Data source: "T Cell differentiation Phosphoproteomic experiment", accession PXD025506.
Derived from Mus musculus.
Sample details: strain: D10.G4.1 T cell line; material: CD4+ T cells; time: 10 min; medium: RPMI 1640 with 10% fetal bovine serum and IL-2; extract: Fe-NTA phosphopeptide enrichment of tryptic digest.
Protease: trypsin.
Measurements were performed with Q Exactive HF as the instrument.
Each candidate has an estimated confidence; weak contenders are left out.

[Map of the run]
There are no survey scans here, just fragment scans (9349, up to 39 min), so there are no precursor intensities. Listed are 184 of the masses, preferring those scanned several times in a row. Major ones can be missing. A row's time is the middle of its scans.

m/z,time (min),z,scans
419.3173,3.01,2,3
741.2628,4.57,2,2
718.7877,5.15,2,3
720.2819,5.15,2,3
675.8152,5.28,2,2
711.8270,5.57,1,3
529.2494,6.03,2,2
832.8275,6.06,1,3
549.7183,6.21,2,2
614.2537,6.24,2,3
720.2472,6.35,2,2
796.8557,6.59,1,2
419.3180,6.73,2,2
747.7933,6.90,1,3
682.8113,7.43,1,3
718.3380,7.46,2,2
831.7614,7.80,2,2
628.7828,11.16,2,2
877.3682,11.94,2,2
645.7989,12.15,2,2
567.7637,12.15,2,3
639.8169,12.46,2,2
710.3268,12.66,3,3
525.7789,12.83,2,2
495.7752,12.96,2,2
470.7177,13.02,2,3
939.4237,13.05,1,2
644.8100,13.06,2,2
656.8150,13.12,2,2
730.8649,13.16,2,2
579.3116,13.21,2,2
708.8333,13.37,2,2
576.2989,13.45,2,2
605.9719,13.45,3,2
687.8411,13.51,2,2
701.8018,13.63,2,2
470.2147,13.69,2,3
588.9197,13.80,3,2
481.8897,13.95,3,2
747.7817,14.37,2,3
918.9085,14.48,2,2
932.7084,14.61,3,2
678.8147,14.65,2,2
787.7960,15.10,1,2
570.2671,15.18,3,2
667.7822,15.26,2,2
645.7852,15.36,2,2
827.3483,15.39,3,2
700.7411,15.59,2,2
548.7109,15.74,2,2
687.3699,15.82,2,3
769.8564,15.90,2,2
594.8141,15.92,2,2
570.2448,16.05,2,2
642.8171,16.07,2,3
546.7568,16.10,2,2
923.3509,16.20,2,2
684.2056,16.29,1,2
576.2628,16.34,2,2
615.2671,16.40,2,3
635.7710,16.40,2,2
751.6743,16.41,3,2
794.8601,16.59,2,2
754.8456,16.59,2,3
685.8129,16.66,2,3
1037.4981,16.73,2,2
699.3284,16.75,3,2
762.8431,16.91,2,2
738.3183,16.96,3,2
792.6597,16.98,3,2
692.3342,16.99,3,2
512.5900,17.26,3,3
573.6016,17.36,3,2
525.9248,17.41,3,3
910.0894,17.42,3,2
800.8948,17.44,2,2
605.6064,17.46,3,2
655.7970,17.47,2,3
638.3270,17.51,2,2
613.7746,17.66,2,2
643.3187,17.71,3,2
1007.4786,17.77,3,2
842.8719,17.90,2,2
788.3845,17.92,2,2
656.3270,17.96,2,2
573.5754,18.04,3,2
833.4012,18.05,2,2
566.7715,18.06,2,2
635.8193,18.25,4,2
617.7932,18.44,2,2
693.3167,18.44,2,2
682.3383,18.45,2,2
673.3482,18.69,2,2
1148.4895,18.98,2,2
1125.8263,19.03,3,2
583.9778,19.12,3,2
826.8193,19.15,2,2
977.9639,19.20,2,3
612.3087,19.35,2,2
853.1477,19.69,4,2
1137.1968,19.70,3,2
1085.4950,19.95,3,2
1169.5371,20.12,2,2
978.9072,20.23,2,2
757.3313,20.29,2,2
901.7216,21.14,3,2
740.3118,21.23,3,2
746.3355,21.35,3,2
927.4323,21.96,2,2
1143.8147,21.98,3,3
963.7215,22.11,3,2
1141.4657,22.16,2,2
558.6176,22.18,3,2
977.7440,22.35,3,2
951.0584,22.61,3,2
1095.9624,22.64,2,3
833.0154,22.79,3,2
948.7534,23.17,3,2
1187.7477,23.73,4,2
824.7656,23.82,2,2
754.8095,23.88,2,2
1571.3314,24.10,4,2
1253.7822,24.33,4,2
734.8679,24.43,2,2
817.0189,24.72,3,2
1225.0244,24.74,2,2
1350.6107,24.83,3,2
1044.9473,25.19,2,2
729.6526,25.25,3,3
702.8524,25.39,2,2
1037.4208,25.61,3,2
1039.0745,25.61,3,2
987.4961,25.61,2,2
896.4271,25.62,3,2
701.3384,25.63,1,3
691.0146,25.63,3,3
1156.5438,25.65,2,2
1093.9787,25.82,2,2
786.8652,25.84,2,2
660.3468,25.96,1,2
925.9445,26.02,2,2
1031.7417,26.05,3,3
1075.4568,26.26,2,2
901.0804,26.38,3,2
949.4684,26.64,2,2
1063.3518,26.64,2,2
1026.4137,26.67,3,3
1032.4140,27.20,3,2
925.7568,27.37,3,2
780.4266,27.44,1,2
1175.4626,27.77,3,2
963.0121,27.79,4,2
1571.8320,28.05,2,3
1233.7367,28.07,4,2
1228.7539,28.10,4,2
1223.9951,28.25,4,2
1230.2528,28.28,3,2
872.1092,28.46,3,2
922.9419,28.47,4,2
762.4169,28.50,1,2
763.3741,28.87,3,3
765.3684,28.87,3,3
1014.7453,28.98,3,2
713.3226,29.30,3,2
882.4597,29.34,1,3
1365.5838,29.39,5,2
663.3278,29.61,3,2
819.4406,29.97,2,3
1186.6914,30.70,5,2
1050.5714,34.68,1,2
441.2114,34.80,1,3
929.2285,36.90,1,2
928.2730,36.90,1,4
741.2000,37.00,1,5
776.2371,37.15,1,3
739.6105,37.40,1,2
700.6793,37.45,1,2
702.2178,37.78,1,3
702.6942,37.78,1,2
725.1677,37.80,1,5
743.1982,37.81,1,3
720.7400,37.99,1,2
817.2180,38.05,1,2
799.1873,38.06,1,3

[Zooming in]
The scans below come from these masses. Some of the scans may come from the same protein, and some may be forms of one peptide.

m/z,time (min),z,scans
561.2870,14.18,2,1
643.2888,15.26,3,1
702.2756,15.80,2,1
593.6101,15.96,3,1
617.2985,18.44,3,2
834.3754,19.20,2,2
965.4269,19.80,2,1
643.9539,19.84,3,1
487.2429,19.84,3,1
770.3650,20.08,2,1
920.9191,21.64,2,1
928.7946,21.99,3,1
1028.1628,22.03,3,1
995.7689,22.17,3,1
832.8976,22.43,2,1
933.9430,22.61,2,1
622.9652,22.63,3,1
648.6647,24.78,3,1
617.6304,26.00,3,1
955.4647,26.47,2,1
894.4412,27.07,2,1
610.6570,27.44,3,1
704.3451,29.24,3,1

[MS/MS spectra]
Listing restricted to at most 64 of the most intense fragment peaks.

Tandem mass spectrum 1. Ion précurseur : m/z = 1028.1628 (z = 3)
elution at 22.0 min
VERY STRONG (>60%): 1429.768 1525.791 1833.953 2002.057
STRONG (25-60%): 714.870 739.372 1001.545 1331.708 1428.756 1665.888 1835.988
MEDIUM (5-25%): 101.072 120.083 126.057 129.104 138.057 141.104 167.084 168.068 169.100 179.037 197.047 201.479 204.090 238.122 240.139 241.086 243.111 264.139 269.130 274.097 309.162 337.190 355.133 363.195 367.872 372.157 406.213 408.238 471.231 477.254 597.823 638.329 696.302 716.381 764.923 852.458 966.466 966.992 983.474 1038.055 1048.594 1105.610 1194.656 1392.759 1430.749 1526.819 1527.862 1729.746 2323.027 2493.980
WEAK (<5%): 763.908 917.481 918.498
Match: GGQEVGNAAQAPAPAAS[Phospho]PPPEGPVLTFQSEK (0.90)
Interpreted peaks:
* 1525.791 = y14
* 1833.953 = y18-98
* 2002.057 = y20-98
* 714.870 = y13^2
* 1428.756 = y13
* 1665.888 = y16-98
* 739.372 = y6
* 1331.708 = y12
* 1001.545 = y20-98^2
* 966.466 = y18^2
* 983.474 = b11
* 1105.610 = y10
* 638.329 = y5
* 696.302 = b8-17
* 1048.594 = y9
* 363.195 = y3
* 372.157 = b4
* 240.139 = int APA
* 243.111 = b3
* 852.458 = y7
* 471.231 = b5
* 141.104 = int AP-28
* 129.104 = y1-18
* 101.072 = imm Q
* 169.100 = int AP
* 355.133 = b4-17
* 337.190 = int APAP
* 120.083 = imm F
* 917.481 = y18-98^2

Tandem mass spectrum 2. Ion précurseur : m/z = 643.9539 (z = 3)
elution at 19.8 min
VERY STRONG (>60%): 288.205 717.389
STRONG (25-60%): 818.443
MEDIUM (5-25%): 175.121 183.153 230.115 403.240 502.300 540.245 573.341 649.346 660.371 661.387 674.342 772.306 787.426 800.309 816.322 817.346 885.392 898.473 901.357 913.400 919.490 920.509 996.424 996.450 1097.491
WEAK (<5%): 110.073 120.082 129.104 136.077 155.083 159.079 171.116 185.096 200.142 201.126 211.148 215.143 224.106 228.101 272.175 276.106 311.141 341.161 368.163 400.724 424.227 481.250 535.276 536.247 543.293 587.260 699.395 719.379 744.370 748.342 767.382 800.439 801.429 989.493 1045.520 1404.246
Match: LPSGS[Phospho]GPAS[Phospho]PTTGSAVDIR (0.50); LPS[Phospho]GSGPAS[Phospho]PTTGSAVDIR (0.45)
Interpreted peaks (first sequence):
* 288.205 = y2
* 717.389 = y7
* 818.443 = y8
* 660.371 = y6
* 502.300 = y4
* 175.121 = y1
* 573.341 = y5
* 919.490 = y9
* 183.153 = a2
* 159.079 = int TG
* 211.148 = b2
* 481.250 = b6-98
* 800.439 = y8-18
* 155.083 = int GP
* 400.724 = y8-18^2
* 424.227 = b5-98
* 543.293 = y11-98^2
* 171.116 = int AV

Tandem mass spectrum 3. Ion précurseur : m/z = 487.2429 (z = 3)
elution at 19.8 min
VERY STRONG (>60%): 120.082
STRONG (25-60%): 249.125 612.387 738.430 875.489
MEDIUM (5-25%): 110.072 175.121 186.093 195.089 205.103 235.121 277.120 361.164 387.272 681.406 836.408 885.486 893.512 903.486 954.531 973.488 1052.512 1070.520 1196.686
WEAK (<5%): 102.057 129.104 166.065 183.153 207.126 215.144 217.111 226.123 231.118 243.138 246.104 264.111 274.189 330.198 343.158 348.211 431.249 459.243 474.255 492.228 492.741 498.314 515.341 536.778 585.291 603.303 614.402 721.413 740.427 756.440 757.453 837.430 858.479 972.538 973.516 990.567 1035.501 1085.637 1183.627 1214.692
Match: FELPHGS[Phospho]PQLVR (0.99)
Interpreted peaks:
* 120.082 = imm F
* 612.387 = y5
* 738.430 = y7-98
* 875.489 = y8-98
* 249.125 = a2
* 277.120 = b2
* 235.121 = int PH
* 1070.520 = y9
* 175.121 = y1
* 110.072 = imm H
* 681.406 = y6-98
* 1052.512 = y9-18
* 195.089 = int HG
* 387.272 = y3
* 836.408 = y7
* 207.126 = int PH-28
* 274.189 = y2
* 972.538 = y9-98
* 1085.637 = y10-98
* 102.057 = imm E
* 243.138 = int EL

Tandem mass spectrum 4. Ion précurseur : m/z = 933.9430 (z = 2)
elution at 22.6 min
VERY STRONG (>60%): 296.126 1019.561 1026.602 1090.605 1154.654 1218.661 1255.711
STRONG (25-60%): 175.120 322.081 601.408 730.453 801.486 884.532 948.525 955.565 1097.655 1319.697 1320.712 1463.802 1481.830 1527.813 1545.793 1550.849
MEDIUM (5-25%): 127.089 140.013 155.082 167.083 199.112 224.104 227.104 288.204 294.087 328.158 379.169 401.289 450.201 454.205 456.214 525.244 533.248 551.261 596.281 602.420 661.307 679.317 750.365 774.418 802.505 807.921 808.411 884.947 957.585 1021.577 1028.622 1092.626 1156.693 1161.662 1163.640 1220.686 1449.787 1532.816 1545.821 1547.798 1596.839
Match: GPS[Phospho]PETGAAAM[Oxidation]AESIIIR (0.99)
Interpreted peaks:
* 1255.711 = y13-64
* 1154.654 = y12-64
* 1218.661 = y12
* 1026.602 = y10-64
* 1019.561 = y9
* 1090.605 = y10
* 1545.793 = y15
* 1319.697 = y13
* 955.565 = y9-64
* 801.486 = y7
* 1527.813 = y15-18
* 175.120 = y1
* 948.525 = y8
* 601.408 = y5
* 322.081 = b3
* 730.453 = y6
* 401.289 = y3
* 155.082 = b2
* 807.921 = y16-98^2
* 227.104 = int PE
* 224.104 = b3-98
* 450.201 = b5-98
* 679.317 = b8-98
* 288.204 = y2
* 294.087 = a3
* 127.089 = a2
* 884.947 = precursor-98^2
* 456.214 = int PETGA

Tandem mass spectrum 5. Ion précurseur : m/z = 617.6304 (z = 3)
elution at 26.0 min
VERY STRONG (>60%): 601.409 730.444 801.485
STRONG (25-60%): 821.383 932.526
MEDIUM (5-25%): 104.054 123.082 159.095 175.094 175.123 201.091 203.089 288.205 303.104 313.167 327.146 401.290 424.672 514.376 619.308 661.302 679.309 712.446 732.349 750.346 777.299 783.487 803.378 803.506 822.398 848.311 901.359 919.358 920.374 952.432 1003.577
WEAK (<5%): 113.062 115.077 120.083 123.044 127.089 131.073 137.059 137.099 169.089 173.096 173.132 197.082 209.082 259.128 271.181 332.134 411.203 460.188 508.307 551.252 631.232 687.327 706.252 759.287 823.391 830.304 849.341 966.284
Relative to scan 4, this peptide measures about 16.00 Da lighter. The peaks in common include that scan's y1, y2, y3, y5, y6 and y7. Shifted by that mass: scan 4's y8 to 932.526, y9 to 1003.577.
Match: GPS[Phospho]PETGAAAMAESIIIR (0.85); GPSPET[Phospho]GAAAMAESIIIR (0.15)
Interpreted peaks (first sequence):
* 801.485 = y7
* 730.444 = y6
* 601.409 = y5
* 932.526 = y8
* 821.383 = b10-98
* 750.346 = b9-98
* 679.309 = b8-98
* 777.299 = b8
* 401.290 = y3
* 175.123 = y1
* 104.054 = imm M
* 514.376 = y4
* 848.311 = b9
* 919.358 = b10
* 1003.577 = y9
* 288.205 = y2
* 783.487 = y7-18
* 712.446 = y6-18
* 901.359 = b10-18
* 952.432 = b11-98
* 271.181 = y2-17
* 759.287 = b8-18
* 830.304 = b9-18
* 706.252 = b7
* 127.089 = a2
* 551.252 = b6-98

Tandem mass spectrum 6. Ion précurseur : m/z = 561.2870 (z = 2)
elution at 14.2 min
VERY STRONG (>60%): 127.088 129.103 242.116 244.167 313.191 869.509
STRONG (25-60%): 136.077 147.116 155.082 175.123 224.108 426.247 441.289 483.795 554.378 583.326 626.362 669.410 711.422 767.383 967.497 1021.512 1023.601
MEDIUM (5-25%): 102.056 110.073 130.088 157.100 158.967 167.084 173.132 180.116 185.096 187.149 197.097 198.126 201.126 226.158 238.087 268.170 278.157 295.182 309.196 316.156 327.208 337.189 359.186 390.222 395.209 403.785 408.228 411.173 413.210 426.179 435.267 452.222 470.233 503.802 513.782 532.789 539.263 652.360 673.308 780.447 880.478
Match: GPSLDIKS[Phospho]PK (0.99)
Interpreted peaks:
* 127.088 = a2
* 869.509 = y8-98
* 313.191 = y3-98
* 129.103 = y1-18
* 244.167 = y2
* 242.116 = b3
* 669.410 = y6-98
* 155.082 = b2
* 967.497 = y8
* 767.383 = y6
* 224.108 = b3-18
* 483.795 = y9-98^2
* 711.422 = b7
* 147.116 = y1
* 554.378 = y5-98
* 441.289 = y4-98
* 583.326 = b6
* 226.158 = y2-18
* 780.447 = b8-98
* 880.478 = y7
* 411.173 = y3
* 185.096 = int PS
* 652.360 = y5
* 413.210 = int PSLD
* 173.132 = int SL-28
* 130.088 = y1-17
* 470.233 = b5
* 452.222 = b5-18
* 157.100 = int PS-28
* 435.267 = y8-98^2
* 539.263 = y4
* 337.189 = b4-18
* 167.084 = int PS-18
* 201.126 = int SL

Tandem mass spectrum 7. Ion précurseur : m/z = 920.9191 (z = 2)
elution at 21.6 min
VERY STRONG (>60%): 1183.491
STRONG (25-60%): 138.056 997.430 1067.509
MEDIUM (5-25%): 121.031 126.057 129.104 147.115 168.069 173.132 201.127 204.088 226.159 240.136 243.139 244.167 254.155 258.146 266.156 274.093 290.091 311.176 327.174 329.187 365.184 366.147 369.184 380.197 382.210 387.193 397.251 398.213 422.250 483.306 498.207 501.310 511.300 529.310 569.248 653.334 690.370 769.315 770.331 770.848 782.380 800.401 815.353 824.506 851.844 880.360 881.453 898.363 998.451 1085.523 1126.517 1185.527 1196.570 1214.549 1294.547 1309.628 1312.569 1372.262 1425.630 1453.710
Match: ASLGSLEGEVEAEASS[Phospho]PK (0.85); ASLGSLEGEVEAEAS[Phospho]SPK (0.10)
Interpreted peaks (first sequence):
* 1183.491 = y11
* 997.430 = y9
* 769.315 = y7
* 244.167 = y2
* 240.136 = int SLG-18
* 258.146 = int SLG
* 1294.547 = y12-18
* 898.363 = y8
* 569.248 = y5
* 1085.523 = y11-98
* 398.213 = b5-18
* 254.155 = b3-18
* 880.360 = y8-18
* 511.300 = b6-18
* 1425.630 = y13
* 129.104 = y1-18
* 226.159 = y2-18
* 498.207 = y4
* 387.193 = int GSLE
* 529.310 = b6
* 311.176 = b4-18
* 329.187 = b4
* 1214.549 = y12-98
* 147.115 = y1
* 501.310 = a6

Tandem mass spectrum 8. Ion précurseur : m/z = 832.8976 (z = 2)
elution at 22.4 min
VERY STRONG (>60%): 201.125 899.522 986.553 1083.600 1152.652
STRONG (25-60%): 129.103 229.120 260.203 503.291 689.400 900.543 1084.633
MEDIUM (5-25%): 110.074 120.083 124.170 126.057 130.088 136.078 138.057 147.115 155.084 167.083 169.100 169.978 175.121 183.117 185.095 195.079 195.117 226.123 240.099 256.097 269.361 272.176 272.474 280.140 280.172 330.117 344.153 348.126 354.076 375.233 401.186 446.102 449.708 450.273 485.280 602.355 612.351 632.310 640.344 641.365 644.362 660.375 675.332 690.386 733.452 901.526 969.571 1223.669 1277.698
Match: DIDAS[Phospho]PSPLSVQDLK (0.99)
Interpreted peaks:
* 201.125 = a2
* 899.522 = y8
* 986.553 = y9
* 1083.600 = y10
* 1152.652 = y11-98
* 689.400 = y6
* 229.120 = b2
* 129.103 = y1-18
* 260.203 = y2
* 503.291 = y4
* 344.153 = b3
* 375.233 = y3
* 612.351 = y12-98^2
* 1223.669 = y12-98
* 147.115 = y1
* 485.280 = y4-18
* 130.088 = y1-17
* 450.273 = y8^2
* 602.355 = y5

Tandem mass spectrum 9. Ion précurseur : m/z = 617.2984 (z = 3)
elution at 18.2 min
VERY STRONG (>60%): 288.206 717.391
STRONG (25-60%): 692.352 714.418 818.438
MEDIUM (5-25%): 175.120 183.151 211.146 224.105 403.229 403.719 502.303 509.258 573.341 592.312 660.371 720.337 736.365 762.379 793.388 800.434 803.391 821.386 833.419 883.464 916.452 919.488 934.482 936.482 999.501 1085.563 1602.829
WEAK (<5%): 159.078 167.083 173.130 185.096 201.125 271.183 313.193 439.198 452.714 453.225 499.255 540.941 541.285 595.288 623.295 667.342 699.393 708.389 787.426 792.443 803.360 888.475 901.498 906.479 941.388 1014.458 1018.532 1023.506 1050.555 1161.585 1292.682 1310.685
Match: LPSGSGPAS[Phospho]PTTGSAVDIR (0.99)
Interpreted peaks:
* 288.206 = y2
* 717.391 = y7
* 818.438 = y8
* 660.371 = y6
* 403.229 = y3
* 736.365 = b9-98
* 919.488 = y9
* 573.341 = y5
* 502.303 = y4
* 175.120 = y1
* 183.151 = a2
* 999.501 = y10-17
* 211.146 = b2
* 833.419 = b10-98
* 934.482 = b11-98
* 1085.563 = y11-98
* 800.434 = y8-18
* 667.342 = b8
* 271.183 = y2-17
* 159.078 = int TG
* 699.393 = y7-18
* 499.255 = b6
* 1310.685 = y14-98

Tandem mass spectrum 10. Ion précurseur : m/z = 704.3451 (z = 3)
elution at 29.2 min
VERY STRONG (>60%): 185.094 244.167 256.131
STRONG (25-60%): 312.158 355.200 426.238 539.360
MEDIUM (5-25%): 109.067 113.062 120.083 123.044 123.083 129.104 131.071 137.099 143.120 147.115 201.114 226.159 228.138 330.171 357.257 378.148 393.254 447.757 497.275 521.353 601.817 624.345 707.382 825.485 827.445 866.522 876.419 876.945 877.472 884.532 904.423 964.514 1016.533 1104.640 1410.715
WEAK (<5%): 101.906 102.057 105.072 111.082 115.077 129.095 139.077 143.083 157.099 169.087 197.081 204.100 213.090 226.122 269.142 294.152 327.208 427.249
Match: unidentified

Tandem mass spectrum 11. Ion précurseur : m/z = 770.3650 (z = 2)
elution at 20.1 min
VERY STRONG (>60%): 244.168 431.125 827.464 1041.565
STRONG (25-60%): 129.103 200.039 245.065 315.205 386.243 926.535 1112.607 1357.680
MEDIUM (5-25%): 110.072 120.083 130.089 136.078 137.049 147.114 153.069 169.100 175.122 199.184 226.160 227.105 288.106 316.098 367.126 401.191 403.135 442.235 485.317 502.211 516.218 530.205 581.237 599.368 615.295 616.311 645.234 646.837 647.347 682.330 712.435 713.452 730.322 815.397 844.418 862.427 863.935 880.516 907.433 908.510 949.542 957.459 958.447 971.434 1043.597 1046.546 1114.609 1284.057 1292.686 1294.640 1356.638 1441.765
Match: IS[Phospho]M[Oxidation]ADVDLNVAAPK (0.99)
Interpreted peaks:
* 244.168 = y2
* 827.464 = y8
* 1041.565 = y10
* 926.535 = y9
* 315.205 = y3
* 1112.607 = y11
* 386.243 = y4
* 129.103 = y1-18
* 712.435 = y7
* 147.114 = y1
* 130.089 = y1-17
* 730.322 = b7-98
* 516.218 = b5-98
* 442.235 = int VDLN
* 615.295 = b6-98
* 169.100 = int AP
* 401.191 = b4-98
* 485.317 = y5

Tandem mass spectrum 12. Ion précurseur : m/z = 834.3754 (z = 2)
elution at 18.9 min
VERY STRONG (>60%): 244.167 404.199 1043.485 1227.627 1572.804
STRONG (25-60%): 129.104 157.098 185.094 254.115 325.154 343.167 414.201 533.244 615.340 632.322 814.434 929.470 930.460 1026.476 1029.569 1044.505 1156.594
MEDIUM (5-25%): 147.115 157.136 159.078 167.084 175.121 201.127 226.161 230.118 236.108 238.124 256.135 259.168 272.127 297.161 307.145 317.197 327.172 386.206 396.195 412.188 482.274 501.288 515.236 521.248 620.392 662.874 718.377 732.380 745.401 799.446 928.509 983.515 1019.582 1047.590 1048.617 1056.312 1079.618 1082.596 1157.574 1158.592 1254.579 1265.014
Match: SPSAALNDS[Phospho]LVEC[Carbamidomethyl]PK (0.99)
Interpreted peaks:
* 244.167 = y2
* 404.199 = y3
* 1043.485 = y9-98
* 1227.627 = y11-98
* 157.098 = a2
* 533.244 = y4
* 185.094 = b2
* 254.115 = b3-18
* 414.201 = b5
* 325.154 = b4-18
* 1156.594 = y10-98
* 632.322 = y5
* 129.104 = y1-18
* 814.434 = y7-98
* 343.167 = b4
* 396.195 = b5-18
* 167.084 = b2-18
* 745.401 = y6
* 230.118 = int SAA
* 147.115 = y1
* 1254.579 = y10
* 386.206 = a5
* 272.127 = b3
* 515.236 = y4-18
* 159.078 = int SA

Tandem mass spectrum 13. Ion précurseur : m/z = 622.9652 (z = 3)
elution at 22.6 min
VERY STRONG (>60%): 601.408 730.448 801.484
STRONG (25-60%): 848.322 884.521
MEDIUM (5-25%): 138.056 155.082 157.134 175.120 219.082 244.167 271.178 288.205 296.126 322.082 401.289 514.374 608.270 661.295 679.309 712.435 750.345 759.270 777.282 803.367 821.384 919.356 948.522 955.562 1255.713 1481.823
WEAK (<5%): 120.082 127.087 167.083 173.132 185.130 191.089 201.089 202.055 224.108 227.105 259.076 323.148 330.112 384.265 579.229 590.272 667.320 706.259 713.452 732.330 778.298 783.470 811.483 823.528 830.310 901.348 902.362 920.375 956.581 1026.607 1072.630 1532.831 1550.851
The same neutral mass as scan 4, at another charge and at about the same time. Shared peaks include that scan's b3, y1, y2, y3, y5, y6, y7 and y8.
Match: GPS[Phospho]PETGAAAM[Oxidation]AESIIIR (0.95)
Interpreted peaks:
* 801.484 = y7
* 601.408 = y5
* 730.448 = y6
* 884.521 = y8-64
* 848.322 = b9
* 750.345 = b9-98
* 821.384 = b10-98
* 919.356 = b10
* 401.289 = y3
* 175.120 = y1
* 679.309 = b8-98
* 777.282 = b8
* 514.374 = y4
* 948.522 = y8
* 288.205 = y2
* 219.082 = int AM[Oxidation]
* 155.082 = b2
* 1255.713 = y13-64
* 608.270 = b7-98
* 759.270 = b8-18
* 712.435 = y6-18
* 322.082 = b3
* 955.562 = y9-64
* 271.178 = y2-17
* 830.310 = b9-18
* 783.470 = y7-18
* 901.348 = b10-18
* 127.087 = a2
* 227.105 = int PE
* 384.265 = y3-17
* 201.089 = int AE

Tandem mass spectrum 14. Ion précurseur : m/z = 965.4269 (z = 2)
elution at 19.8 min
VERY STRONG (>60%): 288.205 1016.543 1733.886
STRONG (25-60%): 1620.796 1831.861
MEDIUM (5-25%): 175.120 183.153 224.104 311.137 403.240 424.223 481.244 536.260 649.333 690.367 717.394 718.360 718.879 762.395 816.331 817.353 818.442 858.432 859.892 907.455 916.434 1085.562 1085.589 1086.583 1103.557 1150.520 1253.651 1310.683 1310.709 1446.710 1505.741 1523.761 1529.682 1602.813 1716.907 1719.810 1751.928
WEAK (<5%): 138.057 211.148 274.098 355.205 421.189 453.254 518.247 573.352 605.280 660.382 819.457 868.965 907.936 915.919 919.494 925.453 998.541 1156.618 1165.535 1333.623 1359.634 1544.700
Compared with scan 9, this peptide measures about 79.97 Da heavier. Shared peaks include that scan's b2, y1, y2, y7, y8 and y9.
Match: LPSGS[Phospho]GPAS[Phospho]PTTGSAVDIR (0.75); LPS[Phospho]GSGPAS[Phospho]PTTGSAVDIR (0.20)
Interpreted peaks (first sequence):
* 288.205 = y2
* 1016.543 = y10
* 175.120 = y1
* 916.434 = precursor-98^2
* 717.394 = y7
* 1085.562 = y11-98
* 818.442 = y8
* 816.331 = b9-98
* 481.244 = b6-98
* 649.333 = b8-98
* 1253.651 = y13-98
* 424.223 = b5-98
* 859.892 = y18-98^2
* 1310.683 = y14-98
* 919.494 = y9
* 211.148 = b2
* 1333.623 = y13-18
* 998.541 = y10-18
* 1165.535 = y11-18

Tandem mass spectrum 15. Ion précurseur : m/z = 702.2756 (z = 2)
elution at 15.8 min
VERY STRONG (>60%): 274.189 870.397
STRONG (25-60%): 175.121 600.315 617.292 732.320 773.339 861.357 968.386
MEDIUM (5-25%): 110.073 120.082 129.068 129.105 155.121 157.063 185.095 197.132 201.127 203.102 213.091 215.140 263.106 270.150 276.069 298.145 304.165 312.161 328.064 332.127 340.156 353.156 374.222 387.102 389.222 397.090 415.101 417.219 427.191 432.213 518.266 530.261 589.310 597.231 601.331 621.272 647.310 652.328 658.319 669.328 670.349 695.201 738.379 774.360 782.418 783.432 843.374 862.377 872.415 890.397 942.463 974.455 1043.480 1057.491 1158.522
Match: FDS[Phospho]LEDSPEER (0.99)
Interpreted peaks:
* 617.292 = y5
* 861.357 = y7
* 732.320 = y6
* 175.121 = y1
* 120.082 = imm F
* 530.261 = y4
* 332.127 = b3-98
* 1043.480 = y9-98
* 974.455 = y8
* 1158.522 = y10-98
* 263.106 = b2
* 304.165 = y2

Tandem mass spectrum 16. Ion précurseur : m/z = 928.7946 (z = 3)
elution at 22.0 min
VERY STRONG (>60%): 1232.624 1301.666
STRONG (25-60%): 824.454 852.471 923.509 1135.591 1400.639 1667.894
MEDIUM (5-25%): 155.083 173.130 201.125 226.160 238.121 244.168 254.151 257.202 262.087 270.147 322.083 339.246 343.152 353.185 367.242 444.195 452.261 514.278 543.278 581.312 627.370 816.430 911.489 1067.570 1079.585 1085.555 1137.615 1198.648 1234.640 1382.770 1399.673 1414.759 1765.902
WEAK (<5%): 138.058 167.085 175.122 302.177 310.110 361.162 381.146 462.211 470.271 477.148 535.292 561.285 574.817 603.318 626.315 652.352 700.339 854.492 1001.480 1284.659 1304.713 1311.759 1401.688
Match: TVTC[Carbamidomethyl]VTVEEPGVLPS[Phospho]PDAPQITTHR (0.90)
Interpreted peaks:
* 1301.666 = y12-98
* 852.471 = y7
* 923.509 = y8
* 1667.894 = y16-98
* 1135.591 = y10
* 173.130 = a2
* 201.125 = b2
* 1765.902 = y16
* 444.195 = b4-18
* 514.278 = y4
* 254.151 = int PGV
* 1414.759 = y13-98
* 262.087 = int TC[Carbamidomethyl]
* 1399.673 = y12
* 155.083 = int PG
* 627.370 = y5
* 700.339 = y12^2
* 302.177 = b3
* 561.285 = b5
* 462.211 = b4
* 1001.480 = b9-18
* 175.122 = y1

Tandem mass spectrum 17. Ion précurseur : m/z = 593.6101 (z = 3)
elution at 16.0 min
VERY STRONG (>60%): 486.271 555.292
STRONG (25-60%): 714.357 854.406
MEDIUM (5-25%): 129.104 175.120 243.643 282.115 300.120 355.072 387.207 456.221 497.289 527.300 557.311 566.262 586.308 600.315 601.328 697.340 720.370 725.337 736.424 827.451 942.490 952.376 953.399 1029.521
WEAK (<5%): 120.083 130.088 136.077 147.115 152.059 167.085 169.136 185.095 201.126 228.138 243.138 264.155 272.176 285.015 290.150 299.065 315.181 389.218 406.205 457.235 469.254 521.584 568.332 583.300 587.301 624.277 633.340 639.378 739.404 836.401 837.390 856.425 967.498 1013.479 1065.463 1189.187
Match: RTES[Phospho]VPSDINNPVDR (0.95)
Interpreted peaks:
* 555.292 = b5-98
* 486.271 = y4
* 854.406 = b8-98
* 714.357 = y6
* 952.376 = b8
* 175.120 = y1
* 600.315 = y5
* 300.120 = int PSD
* 456.221 = b4-98
* 697.340 = y6-17
* 387.207 = b3
* 827.451 = y7
* 1029.521 = y9
* 243.643 = y4^2
* 967.498 = b9-98
* 389.218 = y3
* 1065.463 = b9
* 290.150 = y2
* 185.095 = b3-18^2
* 228.138 = int IN

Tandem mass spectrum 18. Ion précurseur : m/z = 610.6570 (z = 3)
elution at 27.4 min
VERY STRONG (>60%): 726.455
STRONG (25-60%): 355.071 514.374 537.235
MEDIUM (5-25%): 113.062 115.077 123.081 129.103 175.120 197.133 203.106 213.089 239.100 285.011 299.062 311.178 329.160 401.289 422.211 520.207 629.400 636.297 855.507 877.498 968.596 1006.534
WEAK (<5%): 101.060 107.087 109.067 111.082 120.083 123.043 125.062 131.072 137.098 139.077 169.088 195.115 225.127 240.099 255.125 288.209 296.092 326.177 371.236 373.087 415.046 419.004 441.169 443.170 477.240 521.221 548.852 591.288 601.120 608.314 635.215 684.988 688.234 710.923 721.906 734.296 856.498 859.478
Match: [Gln->pyro-Glu]-QIS[Phospho]QDVKLEPDILLR (0.99)
Interpreted peaks:
* 726.455 = y6
* 537.235 = b5-98
* 514.374 = y4
* 629.400 = y5
* 401.289 = y3
* 968.596 = y8
* 636.297 = b6-98
* 213.089 = int PD
* 175.120 = y1
* 877.498 = b8-98
* 197.133 = a2
* 422.211 = b4-98
* 855.507 = y7
* 1006.534 = b9-98
* 288.209 = y2
* 326.177 = int PDI
* 635.215 = b5
* 734.296 = b6
* 371.236 = int KLE
* 548.852 = y9^2
* 710.923 = y12-18^2
* 225.127 = b2

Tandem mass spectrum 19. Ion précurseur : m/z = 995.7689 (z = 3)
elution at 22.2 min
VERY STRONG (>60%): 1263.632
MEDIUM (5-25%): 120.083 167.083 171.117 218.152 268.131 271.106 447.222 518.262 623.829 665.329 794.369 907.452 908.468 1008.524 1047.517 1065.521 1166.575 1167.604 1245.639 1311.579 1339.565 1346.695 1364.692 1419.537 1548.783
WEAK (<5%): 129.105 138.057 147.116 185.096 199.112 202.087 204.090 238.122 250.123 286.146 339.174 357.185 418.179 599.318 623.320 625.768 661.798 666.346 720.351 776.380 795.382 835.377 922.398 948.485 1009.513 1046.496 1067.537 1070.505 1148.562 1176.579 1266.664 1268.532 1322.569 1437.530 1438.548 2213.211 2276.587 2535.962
Match: SNS[Phospho]FSDEREFSAPSTPTGTLEFAGGDAK (0.50); SNSFS[Phospho]DEREFSAPSTPTGTLEFAGGDAK (0.30); SNSFSDEREFS[Phospho]APSTPTGTLEFAGGDAK (0.10); S[Phospho]NSFSDEREFSAPSTPTGTLEFAGGDAK (0.05)
Interpreted peaks (first sequence):
* 1263.632 = y13
* 1065.521 = y11
* 1339.565 = b12-98
* 1548.783 = y16
* 665.329 = y7
* 1166.575 = y12
* 907.452 = y9
* 794.369 = y8
* 1364.692 = y14
* 518.262 = y6
* 447.222 = y5
* 218.152 = y2
* 120.083 = imm F
* 271.106 = b3-98
* 1419.537 = b12-18
* 1245.639 = y13-18
* 1047.517 = y11-18
* 1008.524 = y10
* 1268.532 = b11-98
* 147.116 = y1
* 202.087 = b2
* 1437.530 = b12
* 129.105 = y1-18
* 623.320 = y13-18^2
* 418.179 = b4-98
* 1148.562 = y12-18

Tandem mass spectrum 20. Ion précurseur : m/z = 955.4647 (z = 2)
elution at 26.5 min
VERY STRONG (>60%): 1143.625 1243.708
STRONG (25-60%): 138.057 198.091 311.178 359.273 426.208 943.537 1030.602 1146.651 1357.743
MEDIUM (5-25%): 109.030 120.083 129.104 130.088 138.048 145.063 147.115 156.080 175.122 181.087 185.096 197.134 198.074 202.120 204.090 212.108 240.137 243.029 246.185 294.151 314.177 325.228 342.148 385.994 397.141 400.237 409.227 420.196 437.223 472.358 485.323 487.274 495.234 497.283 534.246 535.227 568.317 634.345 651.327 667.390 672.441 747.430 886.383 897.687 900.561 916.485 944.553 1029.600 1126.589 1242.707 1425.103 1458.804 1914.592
Match: GSS[Phospho]QLDVNEEVEALIVK (0.90); GS[Phospho]SQLDVNEEVEALIVK (0.05)
Interpreted peaks (first sequence):
* 1357.743 = y12
* 359.273 = y3
* 672.441 = y6
* 342.148 = b4-98
* 246.185 = y2
* 900.561 = y8
* 147.115 = y1
* 472.358 = y4
* 1242.707 = y11
* 1029.600 = y9
* 145.063 = b2
* 130.088 = y1-17
* 129.104 = y1-18
* 314.177 = int EAL

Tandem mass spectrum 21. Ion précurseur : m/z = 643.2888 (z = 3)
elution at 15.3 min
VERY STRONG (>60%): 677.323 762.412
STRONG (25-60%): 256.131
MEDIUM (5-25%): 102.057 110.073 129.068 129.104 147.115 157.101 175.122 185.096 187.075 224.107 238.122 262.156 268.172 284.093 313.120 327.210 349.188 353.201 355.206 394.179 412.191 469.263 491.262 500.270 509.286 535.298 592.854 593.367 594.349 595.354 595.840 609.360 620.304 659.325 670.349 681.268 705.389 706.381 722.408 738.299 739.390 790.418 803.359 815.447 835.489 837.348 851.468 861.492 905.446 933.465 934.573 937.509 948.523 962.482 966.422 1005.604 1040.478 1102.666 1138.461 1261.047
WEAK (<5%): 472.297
Match: LRS[Phospho]EDGVEGDLGETQSR (0.99)
Interpreted peaks:
* 677.323 = y6
* 491.262 = y4
* 962.482 = y9
* 1138.461 = b10
* 620.304 = y5
* 837.348 = b7
* 790.418 = y7
* 738.299 = b6
* 175.122 = y1
* 1040.478 = b10-98
* 905.446 = y8
* 659.325 = y6-18
* 681.268 = b5
* 102.057 = imm E
* 966.422 = b8
* 739.390 = b7-98
* 262.156 = y2

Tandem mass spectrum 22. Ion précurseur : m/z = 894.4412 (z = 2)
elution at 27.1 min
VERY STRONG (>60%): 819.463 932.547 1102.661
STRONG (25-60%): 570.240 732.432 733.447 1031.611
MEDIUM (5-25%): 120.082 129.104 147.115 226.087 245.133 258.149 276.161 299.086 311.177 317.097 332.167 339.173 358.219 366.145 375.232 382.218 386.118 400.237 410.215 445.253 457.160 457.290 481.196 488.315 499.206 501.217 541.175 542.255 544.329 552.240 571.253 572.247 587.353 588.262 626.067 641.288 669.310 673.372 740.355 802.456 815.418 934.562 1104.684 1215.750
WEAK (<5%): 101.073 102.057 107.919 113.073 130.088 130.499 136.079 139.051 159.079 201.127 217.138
Match: ASSC[Carbamidomethyl]S[Phospho]LAVISPFLVEK (0.50); ASS[Phospho]C[Carbamidomethyl]SLAVISPFLVEK (0.45)
Interpreted peaks (first sequence):
* 932.547 = y8
* 819.463 = y7
* 1102.661 = y10
* 1031.611 = y9
* 732.432 = y6
* 375.232 = y3
* 488.315 = y4
* 1215.750 = y11
* 276.161 = y2
* 245.133 = int PF
* 258.149 = y2-18
* 120.082 = imm F
* 802.456 = y7-17
* 815.418 = y14^2
* 129.104 = y1-18
* 147.115 = y1
* 201.127 = int IS
* 159.079 = b2
* 130.088 = y1-17
* 102.057 = imm E

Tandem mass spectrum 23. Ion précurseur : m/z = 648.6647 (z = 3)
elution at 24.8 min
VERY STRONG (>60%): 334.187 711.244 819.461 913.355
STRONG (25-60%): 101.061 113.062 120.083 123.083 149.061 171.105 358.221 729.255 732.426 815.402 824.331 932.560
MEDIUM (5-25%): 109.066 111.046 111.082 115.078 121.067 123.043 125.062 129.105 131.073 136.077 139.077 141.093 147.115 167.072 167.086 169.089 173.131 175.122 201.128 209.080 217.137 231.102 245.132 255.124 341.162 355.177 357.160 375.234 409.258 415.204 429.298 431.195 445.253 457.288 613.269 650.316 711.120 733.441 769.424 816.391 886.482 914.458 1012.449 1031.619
Match: RASSC[Carbamidomethyl]S[Phospho]LAVISPFLVEK (0.60); RASS[Phospho]C[Carbamidomethyl]SLAVISPFLVEK (0.15); RAS[Phospho]SC[Carbamidomethyl]SLAVISPFLVEK (0.10)
Interpreted peaks (first sequence):
* 819.461 = y7
* 913.355 = b8
* 932.560 = y8
* 732.426 = y6
* 120.083 = imm F
* 815.402 = y14^2
* 1031.619 = y9
* 914.458 = b9-98
* 147.115 = y1

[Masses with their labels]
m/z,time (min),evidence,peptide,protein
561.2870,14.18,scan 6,GPSLDIKS[Phospho]PK,Ahnak
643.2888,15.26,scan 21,LRS[Phospho]EDGVEGDLGETQSR,Ahnak
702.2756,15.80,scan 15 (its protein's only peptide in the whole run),FDS[Phospho]LEDSPEER,Sdhaf4 (rests on one peptide)
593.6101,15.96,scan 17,RTES[Phospho]VPSDINNPVDR,Ksr1
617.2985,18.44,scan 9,LPSGSGPAS[Phospho]PTTGSAVDIR,Ahnak
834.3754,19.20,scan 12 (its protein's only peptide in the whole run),SPSAALNDS[Phospho]LVEC[Carbamidomethyl]PK,Cep55 (rests on one peptide)
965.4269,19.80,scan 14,LPSGS[Phospho]GPAS[Phospho]PTTGSAVDIR (site uncertain),Ahnak
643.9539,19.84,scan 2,LPSGS[Phospho]GPAS[Phospho]PTTGSAVDIR (site uncertain),Ahnak
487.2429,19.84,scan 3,FELPHGS[Phospho]PQLVR,Ksr1
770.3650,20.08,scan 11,IS[Phospho]M[Oxidation]ADVDLNVAAPK,Ahnak
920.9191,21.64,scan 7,ASLGSLEGEVEAEASS[Phospho]PK (site uncertain),Ahnak
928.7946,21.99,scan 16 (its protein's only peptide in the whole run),TVTC[Carbamidomethyl]VTVEEPGVLPS[Phospho]PDAPQITTHR,Phrf1 (rests on one peptide)
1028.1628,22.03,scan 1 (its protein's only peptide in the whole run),GGQEVGNAAQAPAPAAS[Phospho]PPPEGPVLTFQSEK,Men1 (rests on one peptide)
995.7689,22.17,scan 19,SNS[Phospho]FSDEREFSAPSTPTGTLEFAGGDAK (site uncertain),Ahnak
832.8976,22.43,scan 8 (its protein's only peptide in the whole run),DIDAS[Phospho]PSPLSVQDLK,Sugp1 (rests on one peptide)
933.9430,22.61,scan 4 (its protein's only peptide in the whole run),GPS[Phospho]PETGAAAM[Oxidation]AESIIIR,Nploc4 (rests on one peptide)
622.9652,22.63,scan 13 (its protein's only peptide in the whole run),GPS[Phospho]PETGAAAM[Oxidation]AESIIIR,Nploc4 (rests on one peptide)
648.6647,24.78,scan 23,RASSC[Carbamidomethyl]S[Phospho]LAVISPFLVEK (site uncertain),Ripk2
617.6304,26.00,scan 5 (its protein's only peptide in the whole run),GPS[Phospho]PETGAAAMAESIIIR (site uncertain),Nploc4 (rests on one peptide)
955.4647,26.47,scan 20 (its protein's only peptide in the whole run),GSS[Phospho]QLDVNEEVEALIVK (site uncertain),Abcc1 (rests on one peptide)
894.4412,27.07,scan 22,ASSC[Carbamidomethyl]S[Phospho]LAVISPFLVEK (site uncertain),Ripk2
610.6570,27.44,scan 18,[Gln->pyro-Glu]-QIS[Phospho]QDVKLEPDILLR,Ampd2
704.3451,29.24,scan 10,unlabelled,-

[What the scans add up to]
- Scans 2, 6, 7, 9, 11, 14, 19 and 21: 6 peptides of AHNAK nucleoprotein (Ahnak, E9Q616). These scans cover residues 134-150, 209-227, 575-588, 2978-2987, 5521-5538 and 5553-5580 of its 5656 residues.
- Scans 3 and 17: 2 peptides of Kinase suppressor of Ras 1 (Ksr1, Q61097). These scans cover residues 314-325 and 389-403 of its 873 residues.
- Scans 22 and 23: 2 peptides of Receptor-interacting serine/threonine-protein kinase 2 (Ripk2, P58801). These scans cover residues 409-425 of its 539 residues.